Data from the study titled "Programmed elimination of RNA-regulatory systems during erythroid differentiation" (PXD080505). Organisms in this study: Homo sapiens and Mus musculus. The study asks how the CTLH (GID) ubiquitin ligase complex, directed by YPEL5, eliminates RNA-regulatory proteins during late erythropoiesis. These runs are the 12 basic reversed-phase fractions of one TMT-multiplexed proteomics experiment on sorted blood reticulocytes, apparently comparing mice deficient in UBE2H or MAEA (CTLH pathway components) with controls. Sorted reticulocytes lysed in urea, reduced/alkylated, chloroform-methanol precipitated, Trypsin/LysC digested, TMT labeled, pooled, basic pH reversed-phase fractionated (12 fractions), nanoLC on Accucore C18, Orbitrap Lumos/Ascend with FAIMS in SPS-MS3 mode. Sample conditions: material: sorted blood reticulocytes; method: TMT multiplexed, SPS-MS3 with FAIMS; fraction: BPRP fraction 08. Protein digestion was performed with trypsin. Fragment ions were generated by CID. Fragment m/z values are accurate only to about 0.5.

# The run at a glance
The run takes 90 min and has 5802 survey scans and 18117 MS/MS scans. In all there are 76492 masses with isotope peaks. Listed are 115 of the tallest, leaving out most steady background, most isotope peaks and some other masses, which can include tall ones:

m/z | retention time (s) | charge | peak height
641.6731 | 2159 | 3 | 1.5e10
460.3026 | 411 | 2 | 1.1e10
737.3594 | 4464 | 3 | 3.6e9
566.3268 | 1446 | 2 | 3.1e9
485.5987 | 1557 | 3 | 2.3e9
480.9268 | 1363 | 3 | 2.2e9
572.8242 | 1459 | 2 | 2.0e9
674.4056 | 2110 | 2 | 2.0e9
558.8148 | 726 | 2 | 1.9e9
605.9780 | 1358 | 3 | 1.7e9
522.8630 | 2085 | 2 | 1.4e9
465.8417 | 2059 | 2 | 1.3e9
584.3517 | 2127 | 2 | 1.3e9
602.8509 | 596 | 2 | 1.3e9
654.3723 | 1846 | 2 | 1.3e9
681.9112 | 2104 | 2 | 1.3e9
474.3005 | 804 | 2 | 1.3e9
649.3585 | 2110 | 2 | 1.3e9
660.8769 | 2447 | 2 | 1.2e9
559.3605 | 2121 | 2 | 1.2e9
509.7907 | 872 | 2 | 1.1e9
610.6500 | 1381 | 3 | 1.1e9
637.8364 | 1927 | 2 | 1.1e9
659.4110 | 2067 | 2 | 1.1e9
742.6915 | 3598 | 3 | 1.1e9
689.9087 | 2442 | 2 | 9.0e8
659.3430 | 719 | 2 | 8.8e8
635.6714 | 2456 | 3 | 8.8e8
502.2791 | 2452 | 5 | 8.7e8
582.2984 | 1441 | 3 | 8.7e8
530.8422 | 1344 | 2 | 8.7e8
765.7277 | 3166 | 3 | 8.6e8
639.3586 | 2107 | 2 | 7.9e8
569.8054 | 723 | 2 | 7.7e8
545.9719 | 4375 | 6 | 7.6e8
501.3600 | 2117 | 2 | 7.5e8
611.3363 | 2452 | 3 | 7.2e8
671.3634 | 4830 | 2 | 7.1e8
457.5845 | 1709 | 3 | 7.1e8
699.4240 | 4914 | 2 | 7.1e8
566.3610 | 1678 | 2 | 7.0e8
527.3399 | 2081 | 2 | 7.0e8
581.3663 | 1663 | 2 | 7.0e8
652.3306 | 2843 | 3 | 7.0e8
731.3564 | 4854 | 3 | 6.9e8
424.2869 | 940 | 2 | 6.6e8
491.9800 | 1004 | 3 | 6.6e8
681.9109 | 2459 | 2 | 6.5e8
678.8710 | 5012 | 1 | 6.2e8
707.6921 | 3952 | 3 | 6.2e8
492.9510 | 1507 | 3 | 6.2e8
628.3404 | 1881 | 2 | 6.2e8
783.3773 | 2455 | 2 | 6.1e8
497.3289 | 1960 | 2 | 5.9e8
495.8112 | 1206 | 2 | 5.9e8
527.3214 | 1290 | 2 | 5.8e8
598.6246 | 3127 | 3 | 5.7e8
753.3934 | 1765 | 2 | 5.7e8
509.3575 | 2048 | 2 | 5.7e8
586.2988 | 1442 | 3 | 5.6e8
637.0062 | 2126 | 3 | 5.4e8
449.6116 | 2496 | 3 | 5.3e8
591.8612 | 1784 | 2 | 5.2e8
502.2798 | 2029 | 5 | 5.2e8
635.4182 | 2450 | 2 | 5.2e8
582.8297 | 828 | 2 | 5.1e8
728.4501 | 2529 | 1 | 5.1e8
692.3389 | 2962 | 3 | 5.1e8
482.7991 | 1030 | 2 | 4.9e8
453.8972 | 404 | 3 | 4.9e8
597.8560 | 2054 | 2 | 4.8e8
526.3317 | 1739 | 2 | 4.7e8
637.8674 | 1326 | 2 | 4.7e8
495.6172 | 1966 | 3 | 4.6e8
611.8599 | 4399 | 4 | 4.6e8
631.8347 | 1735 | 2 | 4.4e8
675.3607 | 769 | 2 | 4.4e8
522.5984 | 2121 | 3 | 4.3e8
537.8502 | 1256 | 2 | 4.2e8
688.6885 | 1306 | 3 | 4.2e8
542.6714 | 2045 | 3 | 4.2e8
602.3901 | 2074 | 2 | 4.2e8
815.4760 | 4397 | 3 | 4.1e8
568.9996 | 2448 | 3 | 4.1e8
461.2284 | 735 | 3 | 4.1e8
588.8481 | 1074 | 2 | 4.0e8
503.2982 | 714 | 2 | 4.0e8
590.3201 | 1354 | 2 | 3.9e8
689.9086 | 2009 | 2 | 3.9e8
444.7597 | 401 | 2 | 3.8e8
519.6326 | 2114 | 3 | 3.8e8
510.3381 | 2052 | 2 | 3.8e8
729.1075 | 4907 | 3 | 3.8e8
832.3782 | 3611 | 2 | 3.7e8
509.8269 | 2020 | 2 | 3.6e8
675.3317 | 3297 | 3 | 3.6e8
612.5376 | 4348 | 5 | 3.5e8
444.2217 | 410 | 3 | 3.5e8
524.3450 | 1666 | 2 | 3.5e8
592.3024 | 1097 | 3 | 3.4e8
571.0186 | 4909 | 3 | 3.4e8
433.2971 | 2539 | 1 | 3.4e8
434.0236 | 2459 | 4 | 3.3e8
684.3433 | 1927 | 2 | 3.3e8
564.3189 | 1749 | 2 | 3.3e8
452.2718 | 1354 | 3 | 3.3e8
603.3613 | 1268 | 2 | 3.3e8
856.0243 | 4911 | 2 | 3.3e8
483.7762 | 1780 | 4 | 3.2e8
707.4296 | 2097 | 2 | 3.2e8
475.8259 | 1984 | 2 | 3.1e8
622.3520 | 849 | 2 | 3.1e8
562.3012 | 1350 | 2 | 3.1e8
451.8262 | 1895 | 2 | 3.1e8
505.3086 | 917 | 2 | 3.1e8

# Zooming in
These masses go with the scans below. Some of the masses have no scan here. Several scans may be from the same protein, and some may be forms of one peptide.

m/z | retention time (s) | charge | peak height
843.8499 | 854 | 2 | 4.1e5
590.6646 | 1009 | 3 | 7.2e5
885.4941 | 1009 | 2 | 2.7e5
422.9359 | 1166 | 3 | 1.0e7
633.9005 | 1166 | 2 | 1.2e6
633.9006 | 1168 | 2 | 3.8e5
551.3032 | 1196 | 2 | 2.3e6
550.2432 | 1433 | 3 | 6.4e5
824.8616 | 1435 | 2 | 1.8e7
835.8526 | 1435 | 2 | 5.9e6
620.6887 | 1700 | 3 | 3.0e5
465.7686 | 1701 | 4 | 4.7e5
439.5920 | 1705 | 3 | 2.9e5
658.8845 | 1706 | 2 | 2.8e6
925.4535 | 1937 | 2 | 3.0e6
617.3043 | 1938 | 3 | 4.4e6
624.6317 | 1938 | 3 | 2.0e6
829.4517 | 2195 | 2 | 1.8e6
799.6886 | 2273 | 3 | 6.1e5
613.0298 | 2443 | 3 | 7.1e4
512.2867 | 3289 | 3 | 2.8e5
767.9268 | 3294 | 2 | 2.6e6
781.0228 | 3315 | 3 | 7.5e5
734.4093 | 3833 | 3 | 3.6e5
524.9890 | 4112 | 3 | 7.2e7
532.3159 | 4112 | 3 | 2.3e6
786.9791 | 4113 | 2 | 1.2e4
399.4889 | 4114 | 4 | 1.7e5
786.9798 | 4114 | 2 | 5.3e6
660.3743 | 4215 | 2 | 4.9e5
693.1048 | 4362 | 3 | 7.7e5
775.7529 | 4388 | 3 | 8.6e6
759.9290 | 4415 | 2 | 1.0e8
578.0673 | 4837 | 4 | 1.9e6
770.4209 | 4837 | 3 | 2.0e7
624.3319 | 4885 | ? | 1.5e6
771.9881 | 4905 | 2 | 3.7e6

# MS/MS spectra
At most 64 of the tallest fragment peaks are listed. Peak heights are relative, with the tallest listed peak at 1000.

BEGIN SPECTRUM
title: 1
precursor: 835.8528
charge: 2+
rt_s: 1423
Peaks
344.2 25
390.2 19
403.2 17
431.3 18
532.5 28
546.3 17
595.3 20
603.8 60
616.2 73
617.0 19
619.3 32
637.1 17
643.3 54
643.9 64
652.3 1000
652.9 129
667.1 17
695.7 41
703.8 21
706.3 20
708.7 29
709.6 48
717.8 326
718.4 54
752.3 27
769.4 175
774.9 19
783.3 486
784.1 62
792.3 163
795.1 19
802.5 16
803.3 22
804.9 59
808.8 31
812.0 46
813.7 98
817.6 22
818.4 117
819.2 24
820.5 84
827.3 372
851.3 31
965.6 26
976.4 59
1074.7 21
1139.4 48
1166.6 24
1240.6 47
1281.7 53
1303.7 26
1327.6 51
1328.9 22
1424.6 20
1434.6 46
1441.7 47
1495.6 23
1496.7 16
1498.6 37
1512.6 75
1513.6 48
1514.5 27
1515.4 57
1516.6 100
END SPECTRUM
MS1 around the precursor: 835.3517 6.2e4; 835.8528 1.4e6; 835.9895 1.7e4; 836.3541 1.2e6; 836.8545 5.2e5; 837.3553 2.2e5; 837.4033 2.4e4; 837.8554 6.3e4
Matches:
  [TMT6plex]-NSTYGVNSNDMMS with a sodium ion in place of a proton (+21.982 Da); the site is not settled [0.90]
Protein: Exportin-7 (Xpo7, Q9EPK7)
Marked peaks:
b1 344.2
b2 431.3
b3 532.5
y5 619.3
y6 706.3
b5 752.3
y7-NH3 803.3
y7 820.5
prec-H2O++ 827.3
b7 965.6
y9 976.4
y10 1139.4
b9 1166.6
y11 1240.6
b10 1303.7
y12 1327.6
b11 1434.6

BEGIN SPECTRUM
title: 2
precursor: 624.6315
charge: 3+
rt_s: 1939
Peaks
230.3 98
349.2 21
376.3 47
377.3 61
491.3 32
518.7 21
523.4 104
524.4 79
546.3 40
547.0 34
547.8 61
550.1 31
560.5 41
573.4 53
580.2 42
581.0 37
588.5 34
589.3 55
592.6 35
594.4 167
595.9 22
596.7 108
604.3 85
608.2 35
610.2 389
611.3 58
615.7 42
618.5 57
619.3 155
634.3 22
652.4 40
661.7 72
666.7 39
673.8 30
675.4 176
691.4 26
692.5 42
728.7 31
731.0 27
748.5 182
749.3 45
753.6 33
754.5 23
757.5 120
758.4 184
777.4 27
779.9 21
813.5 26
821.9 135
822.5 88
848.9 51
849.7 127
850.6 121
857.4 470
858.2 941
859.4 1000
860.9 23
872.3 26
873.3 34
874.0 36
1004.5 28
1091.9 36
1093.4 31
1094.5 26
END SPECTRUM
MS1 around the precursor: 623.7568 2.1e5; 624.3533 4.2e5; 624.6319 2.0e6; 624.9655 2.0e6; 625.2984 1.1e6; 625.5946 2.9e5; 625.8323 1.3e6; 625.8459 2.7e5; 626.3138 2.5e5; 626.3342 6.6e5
Matches: unassigned

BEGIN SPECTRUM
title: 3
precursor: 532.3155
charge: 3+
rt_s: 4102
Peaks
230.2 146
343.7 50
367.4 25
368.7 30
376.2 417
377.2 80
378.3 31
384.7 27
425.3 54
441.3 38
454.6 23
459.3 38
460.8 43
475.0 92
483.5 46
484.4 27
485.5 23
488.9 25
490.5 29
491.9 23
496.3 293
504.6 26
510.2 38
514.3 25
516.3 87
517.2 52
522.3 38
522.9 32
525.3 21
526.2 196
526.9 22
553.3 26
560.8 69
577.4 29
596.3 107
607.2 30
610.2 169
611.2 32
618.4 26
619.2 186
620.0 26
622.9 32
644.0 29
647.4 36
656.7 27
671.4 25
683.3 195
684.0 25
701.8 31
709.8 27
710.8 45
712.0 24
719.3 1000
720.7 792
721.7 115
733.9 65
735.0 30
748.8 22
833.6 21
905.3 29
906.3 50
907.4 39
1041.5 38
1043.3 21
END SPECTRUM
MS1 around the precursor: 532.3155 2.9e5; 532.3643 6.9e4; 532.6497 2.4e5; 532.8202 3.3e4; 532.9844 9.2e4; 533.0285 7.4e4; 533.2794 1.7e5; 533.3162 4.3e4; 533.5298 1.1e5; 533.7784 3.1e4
Matches:
  [TMT6plex]-FLSHLVDGVK[TMT6plex] + a sodium ion in place of a proton (+21.982 Da) (site open) [0.90]
Protein: Exportin-7 (Xpo7, Q9EPK7)
Marked peaks:
y1 376.2
y5++ 384.7
y6++ 441.3
y2 475.0
prec-H2O+++ 526.2
y8++ 553.3
b8++ 560.8
b3 577.4
b9++ or y9++ 610.2

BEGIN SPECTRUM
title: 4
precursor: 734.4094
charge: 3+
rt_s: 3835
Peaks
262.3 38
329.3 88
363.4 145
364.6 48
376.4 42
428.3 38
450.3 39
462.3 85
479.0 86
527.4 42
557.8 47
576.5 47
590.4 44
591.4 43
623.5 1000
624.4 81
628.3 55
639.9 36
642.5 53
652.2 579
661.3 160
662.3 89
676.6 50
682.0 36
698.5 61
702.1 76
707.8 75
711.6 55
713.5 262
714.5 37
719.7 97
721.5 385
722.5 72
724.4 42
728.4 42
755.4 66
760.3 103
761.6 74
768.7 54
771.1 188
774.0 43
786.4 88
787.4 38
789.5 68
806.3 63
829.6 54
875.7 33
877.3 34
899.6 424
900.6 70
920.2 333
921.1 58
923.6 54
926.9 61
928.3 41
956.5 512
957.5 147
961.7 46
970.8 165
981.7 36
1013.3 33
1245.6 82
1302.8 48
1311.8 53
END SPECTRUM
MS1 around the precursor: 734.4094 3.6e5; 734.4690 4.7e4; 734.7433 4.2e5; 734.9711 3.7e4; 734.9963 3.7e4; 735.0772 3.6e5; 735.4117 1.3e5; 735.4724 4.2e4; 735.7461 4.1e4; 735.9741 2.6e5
Matches:
  [TMT6plex]-VVEATGLGPPQYVAQVTSR [0.99]
Protein: E3 ubiquitin-protein ligase MARCHF2 (Marchf2, Q99M02)
Marked peaks:
y2 262.3
b1 329.3
y3 363.4
y3 isotope 364.6
b2 428.3
y4 462.3
b8++ 479.0
b9++ 527.4
y5 590.4
y11++ 623.5
b4 628.3
b11++ 639.9
y12++ 652.2
y6 661.3
y6 isotope 662.3
b12++ 721.5
y7 760.3
b13++ 771.1
b6 786.4
b7 899.6
b7 isotope 900.6
b16++ 920.2
y8 923.6
b8 956.5
b8 isotope 957.5
b17++ 970.8
y11 1245.6
y12 1302.8

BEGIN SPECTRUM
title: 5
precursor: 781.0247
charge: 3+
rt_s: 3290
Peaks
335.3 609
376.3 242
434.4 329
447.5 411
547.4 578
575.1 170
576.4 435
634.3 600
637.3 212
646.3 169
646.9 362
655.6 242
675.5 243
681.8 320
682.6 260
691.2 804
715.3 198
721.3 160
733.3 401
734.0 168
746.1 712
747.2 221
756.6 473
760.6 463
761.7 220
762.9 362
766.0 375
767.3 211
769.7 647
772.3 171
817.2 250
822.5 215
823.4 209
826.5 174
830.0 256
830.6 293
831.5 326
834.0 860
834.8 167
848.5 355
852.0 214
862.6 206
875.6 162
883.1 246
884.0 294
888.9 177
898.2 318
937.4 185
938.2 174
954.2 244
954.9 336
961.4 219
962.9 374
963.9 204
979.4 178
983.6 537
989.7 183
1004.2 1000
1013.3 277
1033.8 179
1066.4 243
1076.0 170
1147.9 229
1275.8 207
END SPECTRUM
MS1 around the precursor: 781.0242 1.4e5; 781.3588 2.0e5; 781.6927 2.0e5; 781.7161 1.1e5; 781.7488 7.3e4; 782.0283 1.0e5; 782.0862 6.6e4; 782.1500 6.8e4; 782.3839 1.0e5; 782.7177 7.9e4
Matches: no confident match

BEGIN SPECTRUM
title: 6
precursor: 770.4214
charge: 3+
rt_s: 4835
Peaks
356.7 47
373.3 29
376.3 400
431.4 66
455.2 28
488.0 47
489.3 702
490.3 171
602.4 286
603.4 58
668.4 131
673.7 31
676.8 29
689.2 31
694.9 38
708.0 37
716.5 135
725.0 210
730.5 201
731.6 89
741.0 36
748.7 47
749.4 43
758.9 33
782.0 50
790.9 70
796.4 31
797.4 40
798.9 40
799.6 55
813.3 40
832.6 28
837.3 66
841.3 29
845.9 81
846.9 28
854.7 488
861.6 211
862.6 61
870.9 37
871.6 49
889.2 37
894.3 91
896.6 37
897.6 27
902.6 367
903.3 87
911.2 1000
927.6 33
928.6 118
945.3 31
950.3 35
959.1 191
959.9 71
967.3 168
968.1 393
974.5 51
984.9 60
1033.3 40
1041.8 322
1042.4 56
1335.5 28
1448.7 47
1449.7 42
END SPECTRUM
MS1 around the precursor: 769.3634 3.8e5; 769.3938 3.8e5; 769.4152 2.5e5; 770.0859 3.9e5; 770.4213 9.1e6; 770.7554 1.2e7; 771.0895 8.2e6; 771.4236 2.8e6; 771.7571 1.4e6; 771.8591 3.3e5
Matches:
  NLNLNDESQHGLLMQLLK[TMT6plex] [0.99]
Protein: Exportin-7 (Xpo7, Q9EPK7)
Marked peaks:
y1 376.3
y5++ 431.4
b4 455.2
y2 489.3
y2 isotope 490.3
y3 602.4
y3 isotope 603.4
b12++ 668.4
b13++ 725.0
y4 730.5
y4 isotope 731.6
b7-NH3 796.4
b15-NH3++ or b15-H2O++ 845.9
b15++ 854.7
y5 861.6
y5 isotope 862.6
y13++ 870.9
b16++ 911.2
b17++ 967.3
y6 974.5
y16++ 1041.8
b12 1335.5
b13 1448.7
b13 isotope 1449.7

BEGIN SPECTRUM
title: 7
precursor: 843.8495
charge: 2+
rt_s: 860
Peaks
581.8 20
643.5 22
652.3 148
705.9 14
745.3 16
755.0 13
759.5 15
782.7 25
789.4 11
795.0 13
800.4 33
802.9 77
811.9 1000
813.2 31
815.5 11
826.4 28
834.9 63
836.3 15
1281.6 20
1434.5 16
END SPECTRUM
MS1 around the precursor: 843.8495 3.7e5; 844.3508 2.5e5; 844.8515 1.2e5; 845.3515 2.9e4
Matches:
  [TMT6plex]-NSTYGVNSNDMM[Oxidation]S plus a sodium ion in place of a proton (+21.982 Da), site not determined [0.30]
  [TMT6plex]-NSTYGVNSNDM[Oxidation]MS with a sodium ion in place of a proton (+21.982 Da); the site is not settled [0.05]
  anything else [0.65]
These differ only in where the modification sits.
Protein: Exportin-7 (Xpo7, Q9EPK7), if the peptide is right
Marked peaks for the leading candidate:
b10++ 652.3
prec-H2O++ 834.9

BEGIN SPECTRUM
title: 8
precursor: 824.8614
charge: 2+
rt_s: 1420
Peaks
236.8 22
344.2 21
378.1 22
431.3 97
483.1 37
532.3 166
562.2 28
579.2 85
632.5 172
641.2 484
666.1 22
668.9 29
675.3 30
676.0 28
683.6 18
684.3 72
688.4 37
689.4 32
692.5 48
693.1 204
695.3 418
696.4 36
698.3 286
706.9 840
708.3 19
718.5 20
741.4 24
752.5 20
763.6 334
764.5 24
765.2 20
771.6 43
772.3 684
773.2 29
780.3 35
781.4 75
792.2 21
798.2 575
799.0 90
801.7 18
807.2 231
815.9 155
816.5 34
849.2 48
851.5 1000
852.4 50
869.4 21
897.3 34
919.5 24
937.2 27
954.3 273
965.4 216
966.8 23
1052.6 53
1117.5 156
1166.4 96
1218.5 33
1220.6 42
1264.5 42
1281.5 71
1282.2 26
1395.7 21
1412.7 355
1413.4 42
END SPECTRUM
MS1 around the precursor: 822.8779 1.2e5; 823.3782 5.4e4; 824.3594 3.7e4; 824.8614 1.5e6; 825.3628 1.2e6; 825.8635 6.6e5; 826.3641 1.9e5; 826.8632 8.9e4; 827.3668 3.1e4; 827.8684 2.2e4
Relative to scan 1, the neutral mass is about 21.98 Da lighter. Shared peaks include that scan's b1, b2, b3, b5, b7 and b9. Moved by the same mass: scan 1's b10 to 1281.5, b11 to 1412.7, y6 to 684.3, y7 to 798.2, y9 to 954.3.
Matches:
  [TMT6plex]-NSTYGVNSNDMMS [0.99]
Protein: Exportin-7 (Xpo7, Q9EPK7)
Marked peaks:
b1 344.2
b2 431.3
y4 483.1
b3 532.3
y5-H2O 579.2
y6-H2O 666.1
y6 684.3
b4 695.3
b4 isotope 696.4
b5 752.5
y7-H2O 780.3
y7-NH3 781.4
y7 798.2
y7 isotope 799.0
prec-H2O++ 815.9
b6 851.5
b6 isotope 852.4
y8 897.3
y9 954.3
b7 965.4
b8 1052.6
y10 1117.5
b9 1166.4
y11 1218.5
b10-NH3 1264.5
b10 1281.5
b11-NH3 1395.7
b11 1412.7

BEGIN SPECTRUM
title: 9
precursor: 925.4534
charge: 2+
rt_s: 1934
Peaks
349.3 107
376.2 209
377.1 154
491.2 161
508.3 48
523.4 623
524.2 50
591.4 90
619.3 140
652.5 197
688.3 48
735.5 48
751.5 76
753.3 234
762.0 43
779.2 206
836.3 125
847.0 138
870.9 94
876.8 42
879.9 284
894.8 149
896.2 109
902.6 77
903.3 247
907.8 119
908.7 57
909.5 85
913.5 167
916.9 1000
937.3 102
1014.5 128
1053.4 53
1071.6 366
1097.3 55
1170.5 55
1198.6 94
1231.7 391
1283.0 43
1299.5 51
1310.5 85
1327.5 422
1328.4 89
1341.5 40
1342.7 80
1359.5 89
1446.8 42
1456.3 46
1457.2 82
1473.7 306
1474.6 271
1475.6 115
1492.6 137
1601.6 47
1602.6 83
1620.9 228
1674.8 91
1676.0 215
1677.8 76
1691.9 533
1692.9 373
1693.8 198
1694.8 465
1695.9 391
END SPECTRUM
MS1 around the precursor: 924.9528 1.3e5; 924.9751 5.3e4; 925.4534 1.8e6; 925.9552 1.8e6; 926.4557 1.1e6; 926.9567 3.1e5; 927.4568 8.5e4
Matches:
  [TMT6plex]-FNQC[Carbamidomethyl]GTC[Carbamidomethyl]TEFK[TMT6plex] [0.99]
Protein: Cathepsin Z (Ctsz, Q9WUU7)
Marked peaks:
a1 349.3
y1 376.2
b2 491.2
y2 523.4
y2 isotope 524.2
a3 591.4
b3 619.3
y3 652.5
y4-H2O 735.5
a4 751.5
y4 753.3
b4 779.2
b5 836.3
a6 909.5
y5 913.5
b6 937.3
y6 1014.5
y7-H2O 1053.4
y7 1071.6
b7 1097.3
a8 1170.5
b8 1198.6
y8 1231.7
a9 1299.5
b9-NH3 1310.5
b9 1327.5
b9 isotope 1328.4
y9-H2O 1341.5
y9 1359.5
y10 1473.7

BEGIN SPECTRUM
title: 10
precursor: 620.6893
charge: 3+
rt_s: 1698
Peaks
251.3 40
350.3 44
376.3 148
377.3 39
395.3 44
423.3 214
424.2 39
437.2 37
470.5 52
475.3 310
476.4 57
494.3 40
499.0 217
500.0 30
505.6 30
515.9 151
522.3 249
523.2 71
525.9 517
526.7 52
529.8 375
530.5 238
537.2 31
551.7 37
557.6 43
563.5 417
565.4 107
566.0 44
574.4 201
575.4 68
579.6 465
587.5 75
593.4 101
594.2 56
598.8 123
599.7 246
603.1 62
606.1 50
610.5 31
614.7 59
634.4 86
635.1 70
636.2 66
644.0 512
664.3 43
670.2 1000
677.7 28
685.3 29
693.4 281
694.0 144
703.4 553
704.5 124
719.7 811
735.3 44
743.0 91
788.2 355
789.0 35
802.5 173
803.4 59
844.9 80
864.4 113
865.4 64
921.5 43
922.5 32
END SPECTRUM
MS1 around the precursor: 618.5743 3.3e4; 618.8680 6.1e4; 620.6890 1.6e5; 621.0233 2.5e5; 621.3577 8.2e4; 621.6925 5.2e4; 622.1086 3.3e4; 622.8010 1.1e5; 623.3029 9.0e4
Matches:
  TALHVAAAEGHVEVVK[TMT6plex] [0.99]
Protein: Glutaminase kidney isoform, mitochondrial (Gls, D3Z7P3)
Marked peaks:
y1 376.3
y1 isotope 377.3
a4 395.3
b4 or y10+++ 423.3
y2 475.3
y2 isotope 476.4
a5 494.3
y7++ 499.0
b5 522.3
b5 isotope 523.2
y13+++ 525.9
b11++ 529.8
y8++ 563.5
a6 565.4
y3 574.4
b12++ 579.6
b6 593.4
y9++ 598.8
y10++ 634.4
b13++ 644.0
b7 664.3
y11++ 670.2
b14++ 693.4
y4 703.4
y4 isotope 704.5
y12++ 719.7
b8 735.3
b15++ 743.0
y13++ 788.2
y5 802.5
y5 isotope 803.4
b9 864.4
b9 isotope 865.4

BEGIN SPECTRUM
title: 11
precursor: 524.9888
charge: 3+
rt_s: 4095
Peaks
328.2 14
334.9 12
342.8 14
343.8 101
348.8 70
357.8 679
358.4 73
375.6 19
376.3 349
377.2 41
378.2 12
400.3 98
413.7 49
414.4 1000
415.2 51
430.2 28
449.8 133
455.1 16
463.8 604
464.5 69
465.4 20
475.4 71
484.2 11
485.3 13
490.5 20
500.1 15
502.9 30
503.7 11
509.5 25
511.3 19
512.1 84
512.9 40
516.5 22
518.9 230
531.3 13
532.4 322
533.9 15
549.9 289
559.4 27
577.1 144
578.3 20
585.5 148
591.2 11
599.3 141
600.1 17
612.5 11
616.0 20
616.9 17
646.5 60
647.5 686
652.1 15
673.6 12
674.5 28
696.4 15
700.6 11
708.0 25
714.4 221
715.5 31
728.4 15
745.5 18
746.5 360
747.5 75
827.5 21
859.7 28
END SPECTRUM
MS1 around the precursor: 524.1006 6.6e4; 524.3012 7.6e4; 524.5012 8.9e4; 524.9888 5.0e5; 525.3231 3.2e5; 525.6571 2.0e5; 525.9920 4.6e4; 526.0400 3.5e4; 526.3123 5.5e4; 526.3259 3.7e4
Relative to scan 3, the neutral mass is about 21.98 Da lighter. Shared peaks include that scan's y1 and y2. Moved by the same mass, divided by the ion's charge: that scan's b8++ to 549.9, y6++ to 430.2.
Matches:
  [TMT6plex]-FLSHLVDGVK[TMT6plex] [0.99]
Protein: Exportin-7 (Xpo7, Q9EPK7)
Marked peaks:
b4++ 357.8
y1 376.3
b5++ 414.4
y6++ 430.2
b6++ 463.8
y2 475.4
y3 532.4
b8++ 549.9
b3-H2O 559.4
b9++ or y9++ 599.3
y4 647.5
b4 714.4
b4 isotope 715.5
y5 746.5
y5 isotope 747.5
b5 827.5

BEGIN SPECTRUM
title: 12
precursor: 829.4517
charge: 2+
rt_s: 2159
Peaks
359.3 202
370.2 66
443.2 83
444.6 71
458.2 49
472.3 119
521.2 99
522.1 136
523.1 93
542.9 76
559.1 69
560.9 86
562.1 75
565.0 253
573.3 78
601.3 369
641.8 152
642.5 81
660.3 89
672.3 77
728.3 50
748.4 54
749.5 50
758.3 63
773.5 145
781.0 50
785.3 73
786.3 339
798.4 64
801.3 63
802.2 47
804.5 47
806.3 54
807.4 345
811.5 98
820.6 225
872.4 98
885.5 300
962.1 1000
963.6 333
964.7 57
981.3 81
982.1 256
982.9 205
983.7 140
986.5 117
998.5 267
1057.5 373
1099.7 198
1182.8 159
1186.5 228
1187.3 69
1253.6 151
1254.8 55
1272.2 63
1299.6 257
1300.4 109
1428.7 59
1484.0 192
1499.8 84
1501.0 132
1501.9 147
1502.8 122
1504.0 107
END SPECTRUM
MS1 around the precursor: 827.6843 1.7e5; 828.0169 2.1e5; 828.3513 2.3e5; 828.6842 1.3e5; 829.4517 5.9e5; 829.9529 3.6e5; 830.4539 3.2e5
Matches:
  [TMT6plex]-ELEANVLTTAPDR [0.99]
Protein: Structural maintenance of chromosomes protein 4 (Smc4, Q8CG47)
Marked peaks:
b1 359.3
y3-NH3 370.2
y4 458.2
b2 472.3
y5 559.1
a3 573.3
b3 601.3
y6 660.3
b4 672.3
a5 758.3
y7 773.5
b5 786.3
prec-H2O++ 820.6
y8 872.4
b6 885.5
y9 986.5
b7 998.5
y10 1057.5
b8 1099.7
b9-H2O 1182.8
y11 1186.5
b10-H2O 1253.6
b10-NH3 1254.8
y12 1299.6
b12 1484.0

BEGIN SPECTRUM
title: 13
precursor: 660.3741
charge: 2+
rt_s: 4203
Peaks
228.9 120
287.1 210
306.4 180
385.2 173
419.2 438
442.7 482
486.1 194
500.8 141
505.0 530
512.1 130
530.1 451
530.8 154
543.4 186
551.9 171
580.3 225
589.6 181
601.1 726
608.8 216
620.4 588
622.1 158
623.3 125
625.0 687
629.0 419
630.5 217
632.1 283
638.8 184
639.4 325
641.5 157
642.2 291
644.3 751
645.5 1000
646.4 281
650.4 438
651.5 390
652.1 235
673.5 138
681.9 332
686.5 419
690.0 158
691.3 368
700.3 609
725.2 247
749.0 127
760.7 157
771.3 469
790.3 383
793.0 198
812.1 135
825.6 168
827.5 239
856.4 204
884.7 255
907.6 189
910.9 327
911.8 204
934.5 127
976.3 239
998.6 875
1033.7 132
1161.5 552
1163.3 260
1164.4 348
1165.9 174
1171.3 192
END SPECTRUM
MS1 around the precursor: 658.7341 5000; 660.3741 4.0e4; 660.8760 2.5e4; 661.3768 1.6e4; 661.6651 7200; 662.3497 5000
Matches:
  [TMT6plex]-GGWVAALNFR [0.99]
Protein: Bcl-2 homologous antagonist/killer (Bak1, O08734)
Marked peaks:
b1 287.1
b3-H2O 512.1
b3 530.1
y5 620.4
b4 629.0
y6 691.3
b5 700.3
b6 771.3
y7 790.3
y8 976.3
b8 998.6
y9 1033.7

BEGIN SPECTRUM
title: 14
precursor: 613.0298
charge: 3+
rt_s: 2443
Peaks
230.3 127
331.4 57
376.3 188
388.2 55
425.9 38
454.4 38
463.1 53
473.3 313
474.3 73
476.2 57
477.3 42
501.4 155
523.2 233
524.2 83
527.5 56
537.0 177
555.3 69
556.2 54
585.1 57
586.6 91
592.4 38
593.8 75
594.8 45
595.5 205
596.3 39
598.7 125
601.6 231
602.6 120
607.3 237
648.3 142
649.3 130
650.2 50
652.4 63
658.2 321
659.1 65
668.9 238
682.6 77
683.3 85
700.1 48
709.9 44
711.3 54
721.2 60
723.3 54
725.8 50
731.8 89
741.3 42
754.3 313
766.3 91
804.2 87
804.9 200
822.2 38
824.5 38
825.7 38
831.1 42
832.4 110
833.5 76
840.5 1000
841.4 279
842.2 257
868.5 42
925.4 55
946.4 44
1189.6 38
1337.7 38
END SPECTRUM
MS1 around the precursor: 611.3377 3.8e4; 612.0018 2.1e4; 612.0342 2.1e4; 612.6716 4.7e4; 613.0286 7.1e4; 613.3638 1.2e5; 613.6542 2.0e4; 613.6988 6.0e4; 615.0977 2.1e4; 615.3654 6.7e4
Matches:
  [TMT6plex]-TGIFPSNYVRPK[TMT6plex] [0.99]
Protein: Intersectin-2 (Itsn2, Q9Z0R6)
Marked peaks:
y1 376.3
b2 388.2
y2 473.3
y2 isotope 474.3
b3 501.4
b8++ 555.3
y8++ 595.5
prec-H2O+++ 607.3
b4 648.3
y9++ 668.9
b10++ 683.3
b11++ 731.8
y11++ 754.3
b6 832.4
b6 isotope 833.5
b7 946.4
y8 1189.6

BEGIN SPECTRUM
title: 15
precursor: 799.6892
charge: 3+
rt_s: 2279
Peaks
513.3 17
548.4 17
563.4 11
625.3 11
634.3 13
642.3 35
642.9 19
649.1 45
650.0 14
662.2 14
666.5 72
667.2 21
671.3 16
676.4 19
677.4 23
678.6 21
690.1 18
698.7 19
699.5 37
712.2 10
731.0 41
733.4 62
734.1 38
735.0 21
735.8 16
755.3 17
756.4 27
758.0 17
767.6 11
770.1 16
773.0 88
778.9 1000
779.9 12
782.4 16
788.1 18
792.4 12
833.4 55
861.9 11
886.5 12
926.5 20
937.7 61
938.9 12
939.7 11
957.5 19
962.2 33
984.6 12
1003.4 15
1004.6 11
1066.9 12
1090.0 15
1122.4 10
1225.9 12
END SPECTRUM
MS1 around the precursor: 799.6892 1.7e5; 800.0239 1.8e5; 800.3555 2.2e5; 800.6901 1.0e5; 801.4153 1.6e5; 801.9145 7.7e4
Matches:
  [TMT6plex]-VSFASTDEQDAM[Oxidation]DGELVC[Carbamidomethyl]R plus a sodium ion in place of a proton (+21.982 Da), site not determined [0.35]
  anything else [0.65]
Protein: Exportin-7 (Xpo7, Q9EPK7), if the peptide is right
Marked peaks:
y12++ 731.0
y6 733.4
b7 937.7

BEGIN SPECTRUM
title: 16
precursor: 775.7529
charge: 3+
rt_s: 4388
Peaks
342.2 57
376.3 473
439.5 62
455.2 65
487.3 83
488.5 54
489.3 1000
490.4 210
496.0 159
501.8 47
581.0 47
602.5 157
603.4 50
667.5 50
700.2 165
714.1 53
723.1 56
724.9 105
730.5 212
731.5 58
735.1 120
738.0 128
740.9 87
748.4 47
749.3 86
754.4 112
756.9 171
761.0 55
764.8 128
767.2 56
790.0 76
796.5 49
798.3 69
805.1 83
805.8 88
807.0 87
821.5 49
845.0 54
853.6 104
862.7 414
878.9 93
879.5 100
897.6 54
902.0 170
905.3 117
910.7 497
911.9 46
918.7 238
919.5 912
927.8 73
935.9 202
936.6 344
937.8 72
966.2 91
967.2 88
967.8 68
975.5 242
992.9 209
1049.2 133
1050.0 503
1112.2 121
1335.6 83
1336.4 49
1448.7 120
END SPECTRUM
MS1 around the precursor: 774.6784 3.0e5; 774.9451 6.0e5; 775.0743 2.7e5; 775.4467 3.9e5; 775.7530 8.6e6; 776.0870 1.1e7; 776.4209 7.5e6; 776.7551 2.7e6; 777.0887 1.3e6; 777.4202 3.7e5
Compared with scan 6, the neutral mass is about 15.99 Da heavier. The peaks in common include scan 6's b4, b12, b13, b13++, y1, y2, y3 and y4. Shifted by that mass, divided by the ion's charge: scan 6's b15++ to 862.7, b17++ to 975.5, y5++ to 439.5, y13++ to 878.9, y16++ to 1050.0.
Matches:
  NLNLNDESQHGLLM[Oxidation]QLLK[TMT6plex] [0.99]
Protein: Exportin-7 (Xpo7, Q9EPK7)
Marked peaks:
b3 342.2
y1 376.3
y5++ 439.5
b4 455.2
y2 489.3
y2 isotope 490.4
y6++ 496.0
y3 602.5
y3 isotope 603.4
y16+++ 700.2
b13++ 724.9
y4 730.5
y4 isotope 731.5
y17+++ 738.0
y11++ 756.9
b14++ 798.3
y12++ 821.5
b15-H2O++ 853.6
b15++ 862.7
y13++ 878.9
y14++ 935.9
b17++ 975.5
y15++ 992.9
y16++ 1050.0
b12 1335.6
b12 isotope 1336.4
b13 1448.7

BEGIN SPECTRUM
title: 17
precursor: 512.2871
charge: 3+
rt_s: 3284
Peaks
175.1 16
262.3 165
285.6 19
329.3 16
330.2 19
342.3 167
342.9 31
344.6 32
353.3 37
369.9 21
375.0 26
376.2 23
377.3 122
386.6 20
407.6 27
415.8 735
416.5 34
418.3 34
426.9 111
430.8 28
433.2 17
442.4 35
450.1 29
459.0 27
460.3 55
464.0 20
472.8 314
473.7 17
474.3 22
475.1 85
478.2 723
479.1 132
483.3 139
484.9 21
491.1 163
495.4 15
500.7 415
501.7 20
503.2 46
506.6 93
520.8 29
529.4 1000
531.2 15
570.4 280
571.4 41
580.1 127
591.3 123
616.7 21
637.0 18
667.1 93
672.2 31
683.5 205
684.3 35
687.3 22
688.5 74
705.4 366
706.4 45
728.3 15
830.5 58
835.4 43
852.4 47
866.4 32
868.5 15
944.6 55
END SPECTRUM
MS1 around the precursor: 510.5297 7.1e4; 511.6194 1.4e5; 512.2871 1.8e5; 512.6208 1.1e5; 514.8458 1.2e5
Matches:
  [TMT6plex]-VLQLM[Oxidation]NLTDSR [0.99]
Protein: Exportin-7 (Xpo7, Q9EPK7)
Marked peaks:
y2 262.3
b1 329.3
b4++ 342.3
y6++ 353.3
y3 377.3
b5++ 415.8
y7++ 426.9
b2 442.4
y4-H2O 460.3
b6++ 472.8
y4 478.2
y4 isotope 479.1
y8++ 483.3
prec-H2O+++ 506.6
b7++ 529.4
b3 570.4
b3 isotope 571.4
b8++ 580.1
y5 591.3
b4 683.5
y6-H2O 687.3
y6 705.4
y6 isotope 706.4
b5 830.5
y7-NH3 835.4
y7 852.4
b6 944.6

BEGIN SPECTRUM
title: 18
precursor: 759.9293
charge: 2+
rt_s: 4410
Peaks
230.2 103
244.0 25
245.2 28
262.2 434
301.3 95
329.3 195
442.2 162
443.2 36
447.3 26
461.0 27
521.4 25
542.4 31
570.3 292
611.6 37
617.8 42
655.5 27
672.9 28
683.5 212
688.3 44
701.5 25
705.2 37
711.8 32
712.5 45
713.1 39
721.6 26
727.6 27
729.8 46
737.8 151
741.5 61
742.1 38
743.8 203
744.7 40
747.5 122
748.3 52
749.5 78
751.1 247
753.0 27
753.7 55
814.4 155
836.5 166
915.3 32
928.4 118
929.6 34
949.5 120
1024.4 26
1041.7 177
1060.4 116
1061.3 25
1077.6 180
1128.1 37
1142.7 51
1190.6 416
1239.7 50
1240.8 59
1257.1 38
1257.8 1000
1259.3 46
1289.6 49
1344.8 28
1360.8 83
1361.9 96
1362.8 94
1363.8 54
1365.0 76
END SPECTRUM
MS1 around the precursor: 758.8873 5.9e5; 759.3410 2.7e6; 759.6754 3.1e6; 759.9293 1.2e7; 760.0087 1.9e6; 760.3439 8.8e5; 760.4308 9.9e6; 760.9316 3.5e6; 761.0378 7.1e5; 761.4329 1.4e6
Against scan 17, the neutral mass is about 16.00 Da lighter. The peaks in common include scan 17's b1, b2, b3, b4 and y2. Moved by the same mass: scan 17's b5 to 814.4, b6 to 928.4, y7 to 836.5.
Matches:
  [TMT6plex]-VLQLMNLTDSR [0.99]
Protein: Exportin-7 (Xpo7, Q9EPK7)
Marked peaks:
y2-NH3 245.2
y2 262.2
a1 301.3
b1 329.3
b2 442.2
b2 isotope 443.2
a3 542.4
b3 570.3
a4 655.5
b4 683.5
y6-NH3 688.3
prec-H2O++ 751.1
b5 814.4
y7 836.5
b6 928.4
b6 isotope 929.6
y8 949.5
b7 1041.7
y9 1077.6
b8 1142.7
y10 1190.6
b9-H2O 1239.7
b9-NH3 1240.8
b9 1257.8
b10 1344.8

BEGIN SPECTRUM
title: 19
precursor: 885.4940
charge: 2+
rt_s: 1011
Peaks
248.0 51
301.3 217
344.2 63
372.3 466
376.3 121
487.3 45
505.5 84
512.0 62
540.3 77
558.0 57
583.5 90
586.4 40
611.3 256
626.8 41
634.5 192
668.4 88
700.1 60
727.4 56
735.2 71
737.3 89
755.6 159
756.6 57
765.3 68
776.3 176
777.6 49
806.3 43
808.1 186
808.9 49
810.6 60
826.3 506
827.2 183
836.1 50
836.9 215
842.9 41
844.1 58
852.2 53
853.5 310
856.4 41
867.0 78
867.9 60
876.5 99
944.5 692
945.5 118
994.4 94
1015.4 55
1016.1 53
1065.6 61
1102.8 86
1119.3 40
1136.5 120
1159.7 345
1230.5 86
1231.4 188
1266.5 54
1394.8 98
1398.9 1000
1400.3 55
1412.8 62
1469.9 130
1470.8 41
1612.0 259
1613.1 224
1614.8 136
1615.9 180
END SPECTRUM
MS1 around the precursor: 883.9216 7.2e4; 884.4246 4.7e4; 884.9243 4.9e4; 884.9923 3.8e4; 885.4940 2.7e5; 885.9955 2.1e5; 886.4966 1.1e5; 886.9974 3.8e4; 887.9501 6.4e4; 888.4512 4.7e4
Matches:
  [TMT6plex]-AAPAAGSAPAAAEEK[TMT6plex] [0.99]
Protein: Large ribosomal subunit protein P2 (Rplp2, P99027)
Marked peaks:
b1 301.3
a2 344.2
b2 372.3
y1 376.3
y2-H2O 487.3
y2 505.5
b4 540.3
a5 583.5
b5 611.3
y3 634.5
b6 668.4
y13++ 700.1
a7 727.4
b7-H2O 737.3
b7 755.6
b7 isotope 756.6
y5 776.3
b8 826.3
b8 isotope 827.2
prec-H2O++ 876.5
y7 944.5
y7 isotope 945.5
b10 994.4
y8 1015.4
b11 1065.6
y9 1102.8
b12 1136.5
y10 1159.7
y11 1230.5
b14 1394.8
y13 1398.9
y14 1469.9
y14 isotope 1470.8

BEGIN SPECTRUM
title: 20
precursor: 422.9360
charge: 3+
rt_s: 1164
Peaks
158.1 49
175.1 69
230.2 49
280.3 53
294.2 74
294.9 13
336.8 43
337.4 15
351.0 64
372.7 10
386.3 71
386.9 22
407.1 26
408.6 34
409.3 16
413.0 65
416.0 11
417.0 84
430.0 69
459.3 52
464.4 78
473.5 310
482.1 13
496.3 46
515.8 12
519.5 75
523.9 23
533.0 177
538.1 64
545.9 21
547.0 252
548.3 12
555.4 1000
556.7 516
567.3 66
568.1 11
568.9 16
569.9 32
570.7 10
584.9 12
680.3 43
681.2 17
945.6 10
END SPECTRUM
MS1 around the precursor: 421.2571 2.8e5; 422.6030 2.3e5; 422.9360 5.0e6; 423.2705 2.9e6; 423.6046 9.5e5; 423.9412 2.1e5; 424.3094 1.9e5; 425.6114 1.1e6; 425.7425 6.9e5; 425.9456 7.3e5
Matches:
  [TMT6plex]-K[TMT6plex]IASSFR [0.98]
Protein: Exportin-7 (Xpo7, Q9EPK7)
Marked peaks:
y1-NH3 158.1
y1 175.1
b1++ 294.2
b2++ 351.0
b3++ 386.3
prec-H2O+++ 417.0
b4++ 430.0
b5-H2O++ 464.4
b5++ 473.5
y4 496.3
b6++ 547.0
y5 567.3
y5 isotope 568.1
y6 680.3
y6 isotope 681.2
b5 945.6

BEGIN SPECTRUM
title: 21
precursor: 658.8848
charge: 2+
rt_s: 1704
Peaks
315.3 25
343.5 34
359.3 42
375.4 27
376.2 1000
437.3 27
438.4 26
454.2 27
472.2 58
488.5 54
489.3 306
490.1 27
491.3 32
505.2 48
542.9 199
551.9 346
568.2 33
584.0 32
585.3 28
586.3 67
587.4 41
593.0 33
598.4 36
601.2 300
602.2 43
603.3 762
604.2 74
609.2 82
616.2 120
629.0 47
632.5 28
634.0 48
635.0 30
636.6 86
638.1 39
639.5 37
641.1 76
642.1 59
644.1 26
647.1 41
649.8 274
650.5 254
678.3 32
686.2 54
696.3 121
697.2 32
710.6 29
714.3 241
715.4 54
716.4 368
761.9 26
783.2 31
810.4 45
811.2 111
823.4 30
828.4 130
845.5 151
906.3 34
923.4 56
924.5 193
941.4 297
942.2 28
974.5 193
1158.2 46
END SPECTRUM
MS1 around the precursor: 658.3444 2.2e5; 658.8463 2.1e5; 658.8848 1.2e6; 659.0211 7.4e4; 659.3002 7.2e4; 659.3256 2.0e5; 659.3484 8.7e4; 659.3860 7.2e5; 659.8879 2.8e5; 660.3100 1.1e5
Matches:
  LTQEEINLK[TMT6plex] [0.99]
Protein: Structural maintenance of chromosomes protein 4 (Smc4, Q8CG47)
Marked peaks:
y1 376.2
b4-H2O 454.2
b4 472.2
y2 489.3
y2 isotope 490.1
y7-H2O++ 542.9
y7++ 551.9
y3-H2O 585.3
y3-NH3 586.3
b5 601.2
b5 isotope 602.2
y3 603.3
y3 isotope 604.2
prec-H2O++ 649.8
b6-H2O 696.3
b6 714.3
b6 isotope 715.4
y4 716.4
b7-H2O 810.4
b7-NH3 811.2
b7 828.4
y5 845.5
b8-H2O 923.4
b8-NH3 924.5
b8 941.4
b8 isotope 942.2
y6 974.5

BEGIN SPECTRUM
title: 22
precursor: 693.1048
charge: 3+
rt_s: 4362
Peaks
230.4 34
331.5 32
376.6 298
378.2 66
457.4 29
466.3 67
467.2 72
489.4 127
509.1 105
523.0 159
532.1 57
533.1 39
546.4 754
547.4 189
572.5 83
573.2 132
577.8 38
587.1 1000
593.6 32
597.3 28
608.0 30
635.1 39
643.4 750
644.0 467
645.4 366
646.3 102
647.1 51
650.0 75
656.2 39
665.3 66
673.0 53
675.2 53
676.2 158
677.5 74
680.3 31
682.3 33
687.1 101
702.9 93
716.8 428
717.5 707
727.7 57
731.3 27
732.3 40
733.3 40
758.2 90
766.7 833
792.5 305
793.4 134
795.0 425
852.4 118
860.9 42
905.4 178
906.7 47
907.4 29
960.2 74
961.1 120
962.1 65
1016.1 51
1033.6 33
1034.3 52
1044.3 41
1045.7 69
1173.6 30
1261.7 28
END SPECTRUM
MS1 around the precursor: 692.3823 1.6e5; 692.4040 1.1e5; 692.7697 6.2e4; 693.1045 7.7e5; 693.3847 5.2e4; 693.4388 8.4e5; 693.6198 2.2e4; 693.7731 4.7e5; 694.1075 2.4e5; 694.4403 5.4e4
Matches:
  [TMT6plex]-K[TMT6plex]ETNIQLFVGLK[TMT6plex] [0.99]
Protein: Selenocysteine-specific elongation factor (Eefsec, Q9JHW4)
Marked peaks:
b4++ 466.3
y2 489.4
b5++ 523.0
y3 546.4
y3 isotope 547.4
b6++ 587.1
b7++ 643.4
y4 645.4
y4 isotope 646.3
prec-H2O+++ 687.1
b8++ 716.8
b9++ 766.7
y5 792.5
y5 isotope 793.4
b10++ 795.0
y6 905.4
y7 1033.6

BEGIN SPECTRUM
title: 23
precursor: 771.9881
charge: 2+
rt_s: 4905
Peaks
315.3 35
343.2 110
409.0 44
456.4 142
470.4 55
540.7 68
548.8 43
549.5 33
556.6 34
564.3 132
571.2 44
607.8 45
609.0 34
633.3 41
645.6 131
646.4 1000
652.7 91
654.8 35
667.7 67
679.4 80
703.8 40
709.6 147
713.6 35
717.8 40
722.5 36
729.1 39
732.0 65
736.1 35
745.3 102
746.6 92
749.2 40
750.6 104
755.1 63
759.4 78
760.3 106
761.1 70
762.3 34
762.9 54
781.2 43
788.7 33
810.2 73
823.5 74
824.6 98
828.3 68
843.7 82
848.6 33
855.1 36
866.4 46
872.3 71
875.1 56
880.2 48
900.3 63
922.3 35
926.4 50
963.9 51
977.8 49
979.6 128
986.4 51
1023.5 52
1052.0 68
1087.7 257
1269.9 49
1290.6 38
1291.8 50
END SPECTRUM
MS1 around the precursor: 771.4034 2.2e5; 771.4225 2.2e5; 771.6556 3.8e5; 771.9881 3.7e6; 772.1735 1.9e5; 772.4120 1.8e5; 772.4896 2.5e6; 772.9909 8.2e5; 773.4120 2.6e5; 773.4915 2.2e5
Matches: no peptide assigned

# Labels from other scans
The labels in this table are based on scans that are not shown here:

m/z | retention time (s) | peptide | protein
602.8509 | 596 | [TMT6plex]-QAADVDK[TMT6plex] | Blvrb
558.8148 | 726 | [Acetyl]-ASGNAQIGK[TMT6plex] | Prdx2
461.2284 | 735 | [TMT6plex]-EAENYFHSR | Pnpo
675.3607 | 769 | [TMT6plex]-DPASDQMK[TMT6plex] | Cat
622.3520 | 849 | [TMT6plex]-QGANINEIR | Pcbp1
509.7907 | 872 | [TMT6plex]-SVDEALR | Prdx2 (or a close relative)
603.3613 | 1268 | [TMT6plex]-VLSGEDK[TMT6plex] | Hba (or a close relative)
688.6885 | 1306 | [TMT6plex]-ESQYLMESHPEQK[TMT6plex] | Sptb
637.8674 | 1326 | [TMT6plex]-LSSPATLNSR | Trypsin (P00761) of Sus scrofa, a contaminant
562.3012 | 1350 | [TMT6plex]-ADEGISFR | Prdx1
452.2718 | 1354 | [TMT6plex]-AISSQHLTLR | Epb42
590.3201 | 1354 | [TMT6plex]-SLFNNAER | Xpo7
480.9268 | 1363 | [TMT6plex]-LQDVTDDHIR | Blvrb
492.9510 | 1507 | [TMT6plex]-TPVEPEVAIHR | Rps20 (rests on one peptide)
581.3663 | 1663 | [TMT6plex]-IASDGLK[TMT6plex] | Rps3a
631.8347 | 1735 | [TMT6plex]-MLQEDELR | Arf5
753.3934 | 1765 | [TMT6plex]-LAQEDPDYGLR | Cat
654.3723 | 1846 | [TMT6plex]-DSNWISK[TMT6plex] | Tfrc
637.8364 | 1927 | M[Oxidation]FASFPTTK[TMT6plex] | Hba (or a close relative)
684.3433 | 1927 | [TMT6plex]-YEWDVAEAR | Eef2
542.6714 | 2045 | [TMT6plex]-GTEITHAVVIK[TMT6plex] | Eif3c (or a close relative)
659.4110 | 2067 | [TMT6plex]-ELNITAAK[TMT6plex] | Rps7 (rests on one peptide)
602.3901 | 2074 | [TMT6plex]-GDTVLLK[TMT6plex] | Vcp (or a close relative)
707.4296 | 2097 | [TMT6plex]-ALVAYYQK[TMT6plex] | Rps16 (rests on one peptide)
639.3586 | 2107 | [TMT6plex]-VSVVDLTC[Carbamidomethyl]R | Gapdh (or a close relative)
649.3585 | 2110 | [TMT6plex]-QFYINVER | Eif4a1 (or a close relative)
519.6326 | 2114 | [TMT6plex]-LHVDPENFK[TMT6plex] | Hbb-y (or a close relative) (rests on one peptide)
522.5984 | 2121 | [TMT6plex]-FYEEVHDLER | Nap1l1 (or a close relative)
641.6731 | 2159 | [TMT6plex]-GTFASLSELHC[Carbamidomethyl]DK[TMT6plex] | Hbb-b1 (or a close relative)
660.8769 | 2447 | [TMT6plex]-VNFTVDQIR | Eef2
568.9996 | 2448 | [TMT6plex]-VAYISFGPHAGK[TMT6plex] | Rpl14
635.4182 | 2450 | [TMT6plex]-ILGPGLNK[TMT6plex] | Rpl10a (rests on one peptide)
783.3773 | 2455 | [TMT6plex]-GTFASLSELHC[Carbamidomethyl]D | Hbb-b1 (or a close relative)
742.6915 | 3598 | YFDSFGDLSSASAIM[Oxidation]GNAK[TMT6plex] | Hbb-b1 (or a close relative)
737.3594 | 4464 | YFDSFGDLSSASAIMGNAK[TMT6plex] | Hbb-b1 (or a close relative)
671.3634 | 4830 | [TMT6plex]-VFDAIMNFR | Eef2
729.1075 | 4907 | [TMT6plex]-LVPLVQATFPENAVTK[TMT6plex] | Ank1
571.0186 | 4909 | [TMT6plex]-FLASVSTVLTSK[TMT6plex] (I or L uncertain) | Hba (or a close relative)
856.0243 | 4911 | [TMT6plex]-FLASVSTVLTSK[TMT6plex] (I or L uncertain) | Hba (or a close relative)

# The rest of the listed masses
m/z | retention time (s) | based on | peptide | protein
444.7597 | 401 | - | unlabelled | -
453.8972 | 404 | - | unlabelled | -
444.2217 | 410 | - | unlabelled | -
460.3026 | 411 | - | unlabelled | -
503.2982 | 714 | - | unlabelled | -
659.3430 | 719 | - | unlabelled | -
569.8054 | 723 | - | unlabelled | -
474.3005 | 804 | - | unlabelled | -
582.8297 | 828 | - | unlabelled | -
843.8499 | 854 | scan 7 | [TMT6plex]-NSTYGVNSNDMM[Oxidation]S and a sodium ion in place of a proton (+21.982 Da), position not fixed by the fragments (only a guess) | Xpo7, if the peptide is right
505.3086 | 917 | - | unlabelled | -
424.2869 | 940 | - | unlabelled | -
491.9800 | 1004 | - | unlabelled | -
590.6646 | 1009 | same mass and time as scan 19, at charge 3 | [TMT6plex]-AAPAAGSAPAAAEEK[TMT6plex] | Rplp2
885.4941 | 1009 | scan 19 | [TMT6plex]-AAPAAGSAPAAAEEK[TMT6plex] | Rplp2
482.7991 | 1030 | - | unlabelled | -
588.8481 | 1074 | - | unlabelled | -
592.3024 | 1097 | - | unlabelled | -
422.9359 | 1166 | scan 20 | [TMT6plex]-K[TMT6plex]IASSFR | Xpo7
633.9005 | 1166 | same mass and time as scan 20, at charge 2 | [TMT6plex]-K[TMT6plex]IASSFR | Xpo7
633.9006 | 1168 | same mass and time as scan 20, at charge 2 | [TMT6plex]-K[TMT6plex]IASSFR | Xpo7
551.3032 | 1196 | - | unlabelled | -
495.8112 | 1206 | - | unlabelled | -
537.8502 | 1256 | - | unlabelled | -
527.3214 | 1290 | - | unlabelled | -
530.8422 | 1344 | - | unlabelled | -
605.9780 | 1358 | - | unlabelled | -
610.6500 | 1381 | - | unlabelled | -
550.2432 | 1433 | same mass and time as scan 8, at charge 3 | [TMT6plex]-NSTYGVNSNDMMS | Xpo7
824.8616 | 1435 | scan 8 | [TMT6plex]-NSTYGVNSNDMMS | Xpo7
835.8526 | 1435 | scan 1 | [TMT6plex]-NSTYGVNSNDMMS with a sodium ion in place of a proton (+21.982 Da); the site is not settled | Xpo7
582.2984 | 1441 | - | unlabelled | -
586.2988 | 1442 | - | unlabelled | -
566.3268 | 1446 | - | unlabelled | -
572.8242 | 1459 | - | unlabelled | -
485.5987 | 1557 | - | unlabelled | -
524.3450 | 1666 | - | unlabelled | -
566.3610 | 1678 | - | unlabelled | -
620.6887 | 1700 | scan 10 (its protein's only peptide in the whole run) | TALHVAAAEGHVEVVK[TMT6plex] | Gls (rests on one peptide)
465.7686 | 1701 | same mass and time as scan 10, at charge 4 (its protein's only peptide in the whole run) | TALHVAAAEGHVEVVK[TMT6plex] | Gls (rests on one peptide)
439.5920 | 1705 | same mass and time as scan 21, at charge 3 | LTQEEINLK[TMT6plex] | Smc4
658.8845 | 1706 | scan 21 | LTQEEINLK[TMT6plex] | Smc4
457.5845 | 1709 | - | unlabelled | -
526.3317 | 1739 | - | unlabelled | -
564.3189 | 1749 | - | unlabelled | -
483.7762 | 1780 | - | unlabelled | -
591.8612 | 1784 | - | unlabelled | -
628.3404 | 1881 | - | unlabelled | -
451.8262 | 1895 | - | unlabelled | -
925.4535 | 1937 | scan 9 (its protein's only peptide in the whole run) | [TMT6plex]-FNQC[Carbamidomethyl]GTC[Carbamidomethyl]TEFK[TMT6plex] | Ctsz (rests on one peptide)
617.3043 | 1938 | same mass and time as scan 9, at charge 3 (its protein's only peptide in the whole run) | [TMT6plex]-FNQC[Carbamidomethyl]GTC[Carbamidomethyl]TEFK[TMT6plex] | Ctsz (rests on one peptide)
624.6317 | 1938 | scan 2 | unlabelled | -
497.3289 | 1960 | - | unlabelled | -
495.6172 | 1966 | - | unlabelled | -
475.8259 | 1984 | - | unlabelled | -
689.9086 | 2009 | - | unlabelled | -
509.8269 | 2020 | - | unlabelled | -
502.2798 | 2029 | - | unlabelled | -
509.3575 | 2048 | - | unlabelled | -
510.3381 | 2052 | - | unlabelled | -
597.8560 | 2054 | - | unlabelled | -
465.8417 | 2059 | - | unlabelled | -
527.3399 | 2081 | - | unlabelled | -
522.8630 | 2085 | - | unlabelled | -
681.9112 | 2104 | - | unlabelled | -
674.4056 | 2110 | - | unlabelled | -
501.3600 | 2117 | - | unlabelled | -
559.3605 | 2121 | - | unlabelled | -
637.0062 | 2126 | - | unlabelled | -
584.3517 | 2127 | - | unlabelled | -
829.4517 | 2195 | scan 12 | [TMT6plex]-ELEANVLTTAPDR | Smc4
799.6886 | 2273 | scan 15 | [TMT6plex]-VSFASTDEQDAM[Oxidation]DGELVC[Carbamidomethyl]R + a sodium ion in place of a proton (+21.982 Da) (site open) (only a guess) | Xpo7, if the peptide is right
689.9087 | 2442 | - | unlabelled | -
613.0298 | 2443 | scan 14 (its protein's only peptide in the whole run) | [TMT6plex]-TGIFPSNYVRPK[TMT6plex] | Itsn2 (rests on one peptide)
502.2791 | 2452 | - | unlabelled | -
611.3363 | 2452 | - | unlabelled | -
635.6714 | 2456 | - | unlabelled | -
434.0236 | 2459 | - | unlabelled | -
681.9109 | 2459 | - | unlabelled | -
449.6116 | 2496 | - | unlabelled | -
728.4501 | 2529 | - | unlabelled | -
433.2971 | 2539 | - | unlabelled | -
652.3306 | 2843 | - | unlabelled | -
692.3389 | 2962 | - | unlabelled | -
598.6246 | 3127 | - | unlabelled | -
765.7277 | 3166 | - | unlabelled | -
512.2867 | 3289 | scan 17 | [TMT6plex]-VLQLM[Oxidation]NLTDSR | Xpo7
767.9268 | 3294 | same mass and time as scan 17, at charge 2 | [TMT6plex]-VLQLM[Oxidation]NLTDSR | Xpo7
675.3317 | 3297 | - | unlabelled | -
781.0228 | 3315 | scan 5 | unlabelled | -
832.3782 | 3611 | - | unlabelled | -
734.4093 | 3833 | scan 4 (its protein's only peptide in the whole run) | [TMT6plex]-VVEATGLGPPQYVAQVTSR | Marchf2 (rests on one peptide)
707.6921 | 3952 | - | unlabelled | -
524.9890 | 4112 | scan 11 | [TMT6plex]-FLSHLVDGVK[TMT6plex] | Xpo7
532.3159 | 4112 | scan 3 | [TMT6plex]-FLSHLVDGVK[TMT6plex] plus a sodium ion in place of a proton (+21.982 Da), site not determined | Xpo7
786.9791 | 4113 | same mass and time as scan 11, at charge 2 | [TMT6plex]-FLSHLVDGVK[TMT6plex] | Xpo7
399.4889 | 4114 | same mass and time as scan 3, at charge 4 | [TMT6plex]-FLSHLVDGVK[TMT6plex] with a sodium ion in place of a proton (+21.982 Da); the site is not settled | Xpo7
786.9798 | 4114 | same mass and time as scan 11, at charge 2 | [TMT6plex]-FLSHLVDGVK[TMT6plex] | Xpo7
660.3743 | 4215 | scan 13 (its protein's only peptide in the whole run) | [TMT6plex]-GGWVAALNFR | Bak1 (rests on one peptide)
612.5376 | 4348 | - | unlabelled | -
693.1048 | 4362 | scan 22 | [TMT6plex]-K[TMT6plex]ETNIQLFVGLK[TMT6plex] | Eefsec
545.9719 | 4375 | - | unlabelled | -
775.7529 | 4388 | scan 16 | NLNLNDESQHGLLM[Oxidation]QLLK[TMT6plex] | Xpo7
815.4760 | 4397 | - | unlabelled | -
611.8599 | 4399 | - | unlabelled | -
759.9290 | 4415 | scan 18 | [TMT6plex]-VLQLMNLTDSR | Xpo7
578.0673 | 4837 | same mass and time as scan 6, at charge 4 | NLNLNDESQHGLLMQLLK[TMT6plex] | Xpo7
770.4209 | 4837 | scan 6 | NLNLNDESQHGLLMQLLK[TMT6plex] | Xpo7
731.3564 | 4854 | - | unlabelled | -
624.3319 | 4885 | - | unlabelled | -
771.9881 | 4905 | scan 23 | unlabelled | -
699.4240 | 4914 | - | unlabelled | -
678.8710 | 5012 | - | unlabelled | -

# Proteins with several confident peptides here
- Scans 1, 3, 6, 8, 11, 16, 17, 18 and 20: 5 peptides of Exportin-7 (Xpo7, Q9EPK7). These scans cover residues 176-182, 204-221, 303-312, 527-537 and 1075-1087 of its 1087 residues. Scans 7 and 15 may belong here too.
- Scans 12 and 21: 2 peptides of Structural maintenance of chromosomes protein 4 (Smc4, Q8CG47). These scans cover residues 563-571 and 839-851 of its 1286 residues.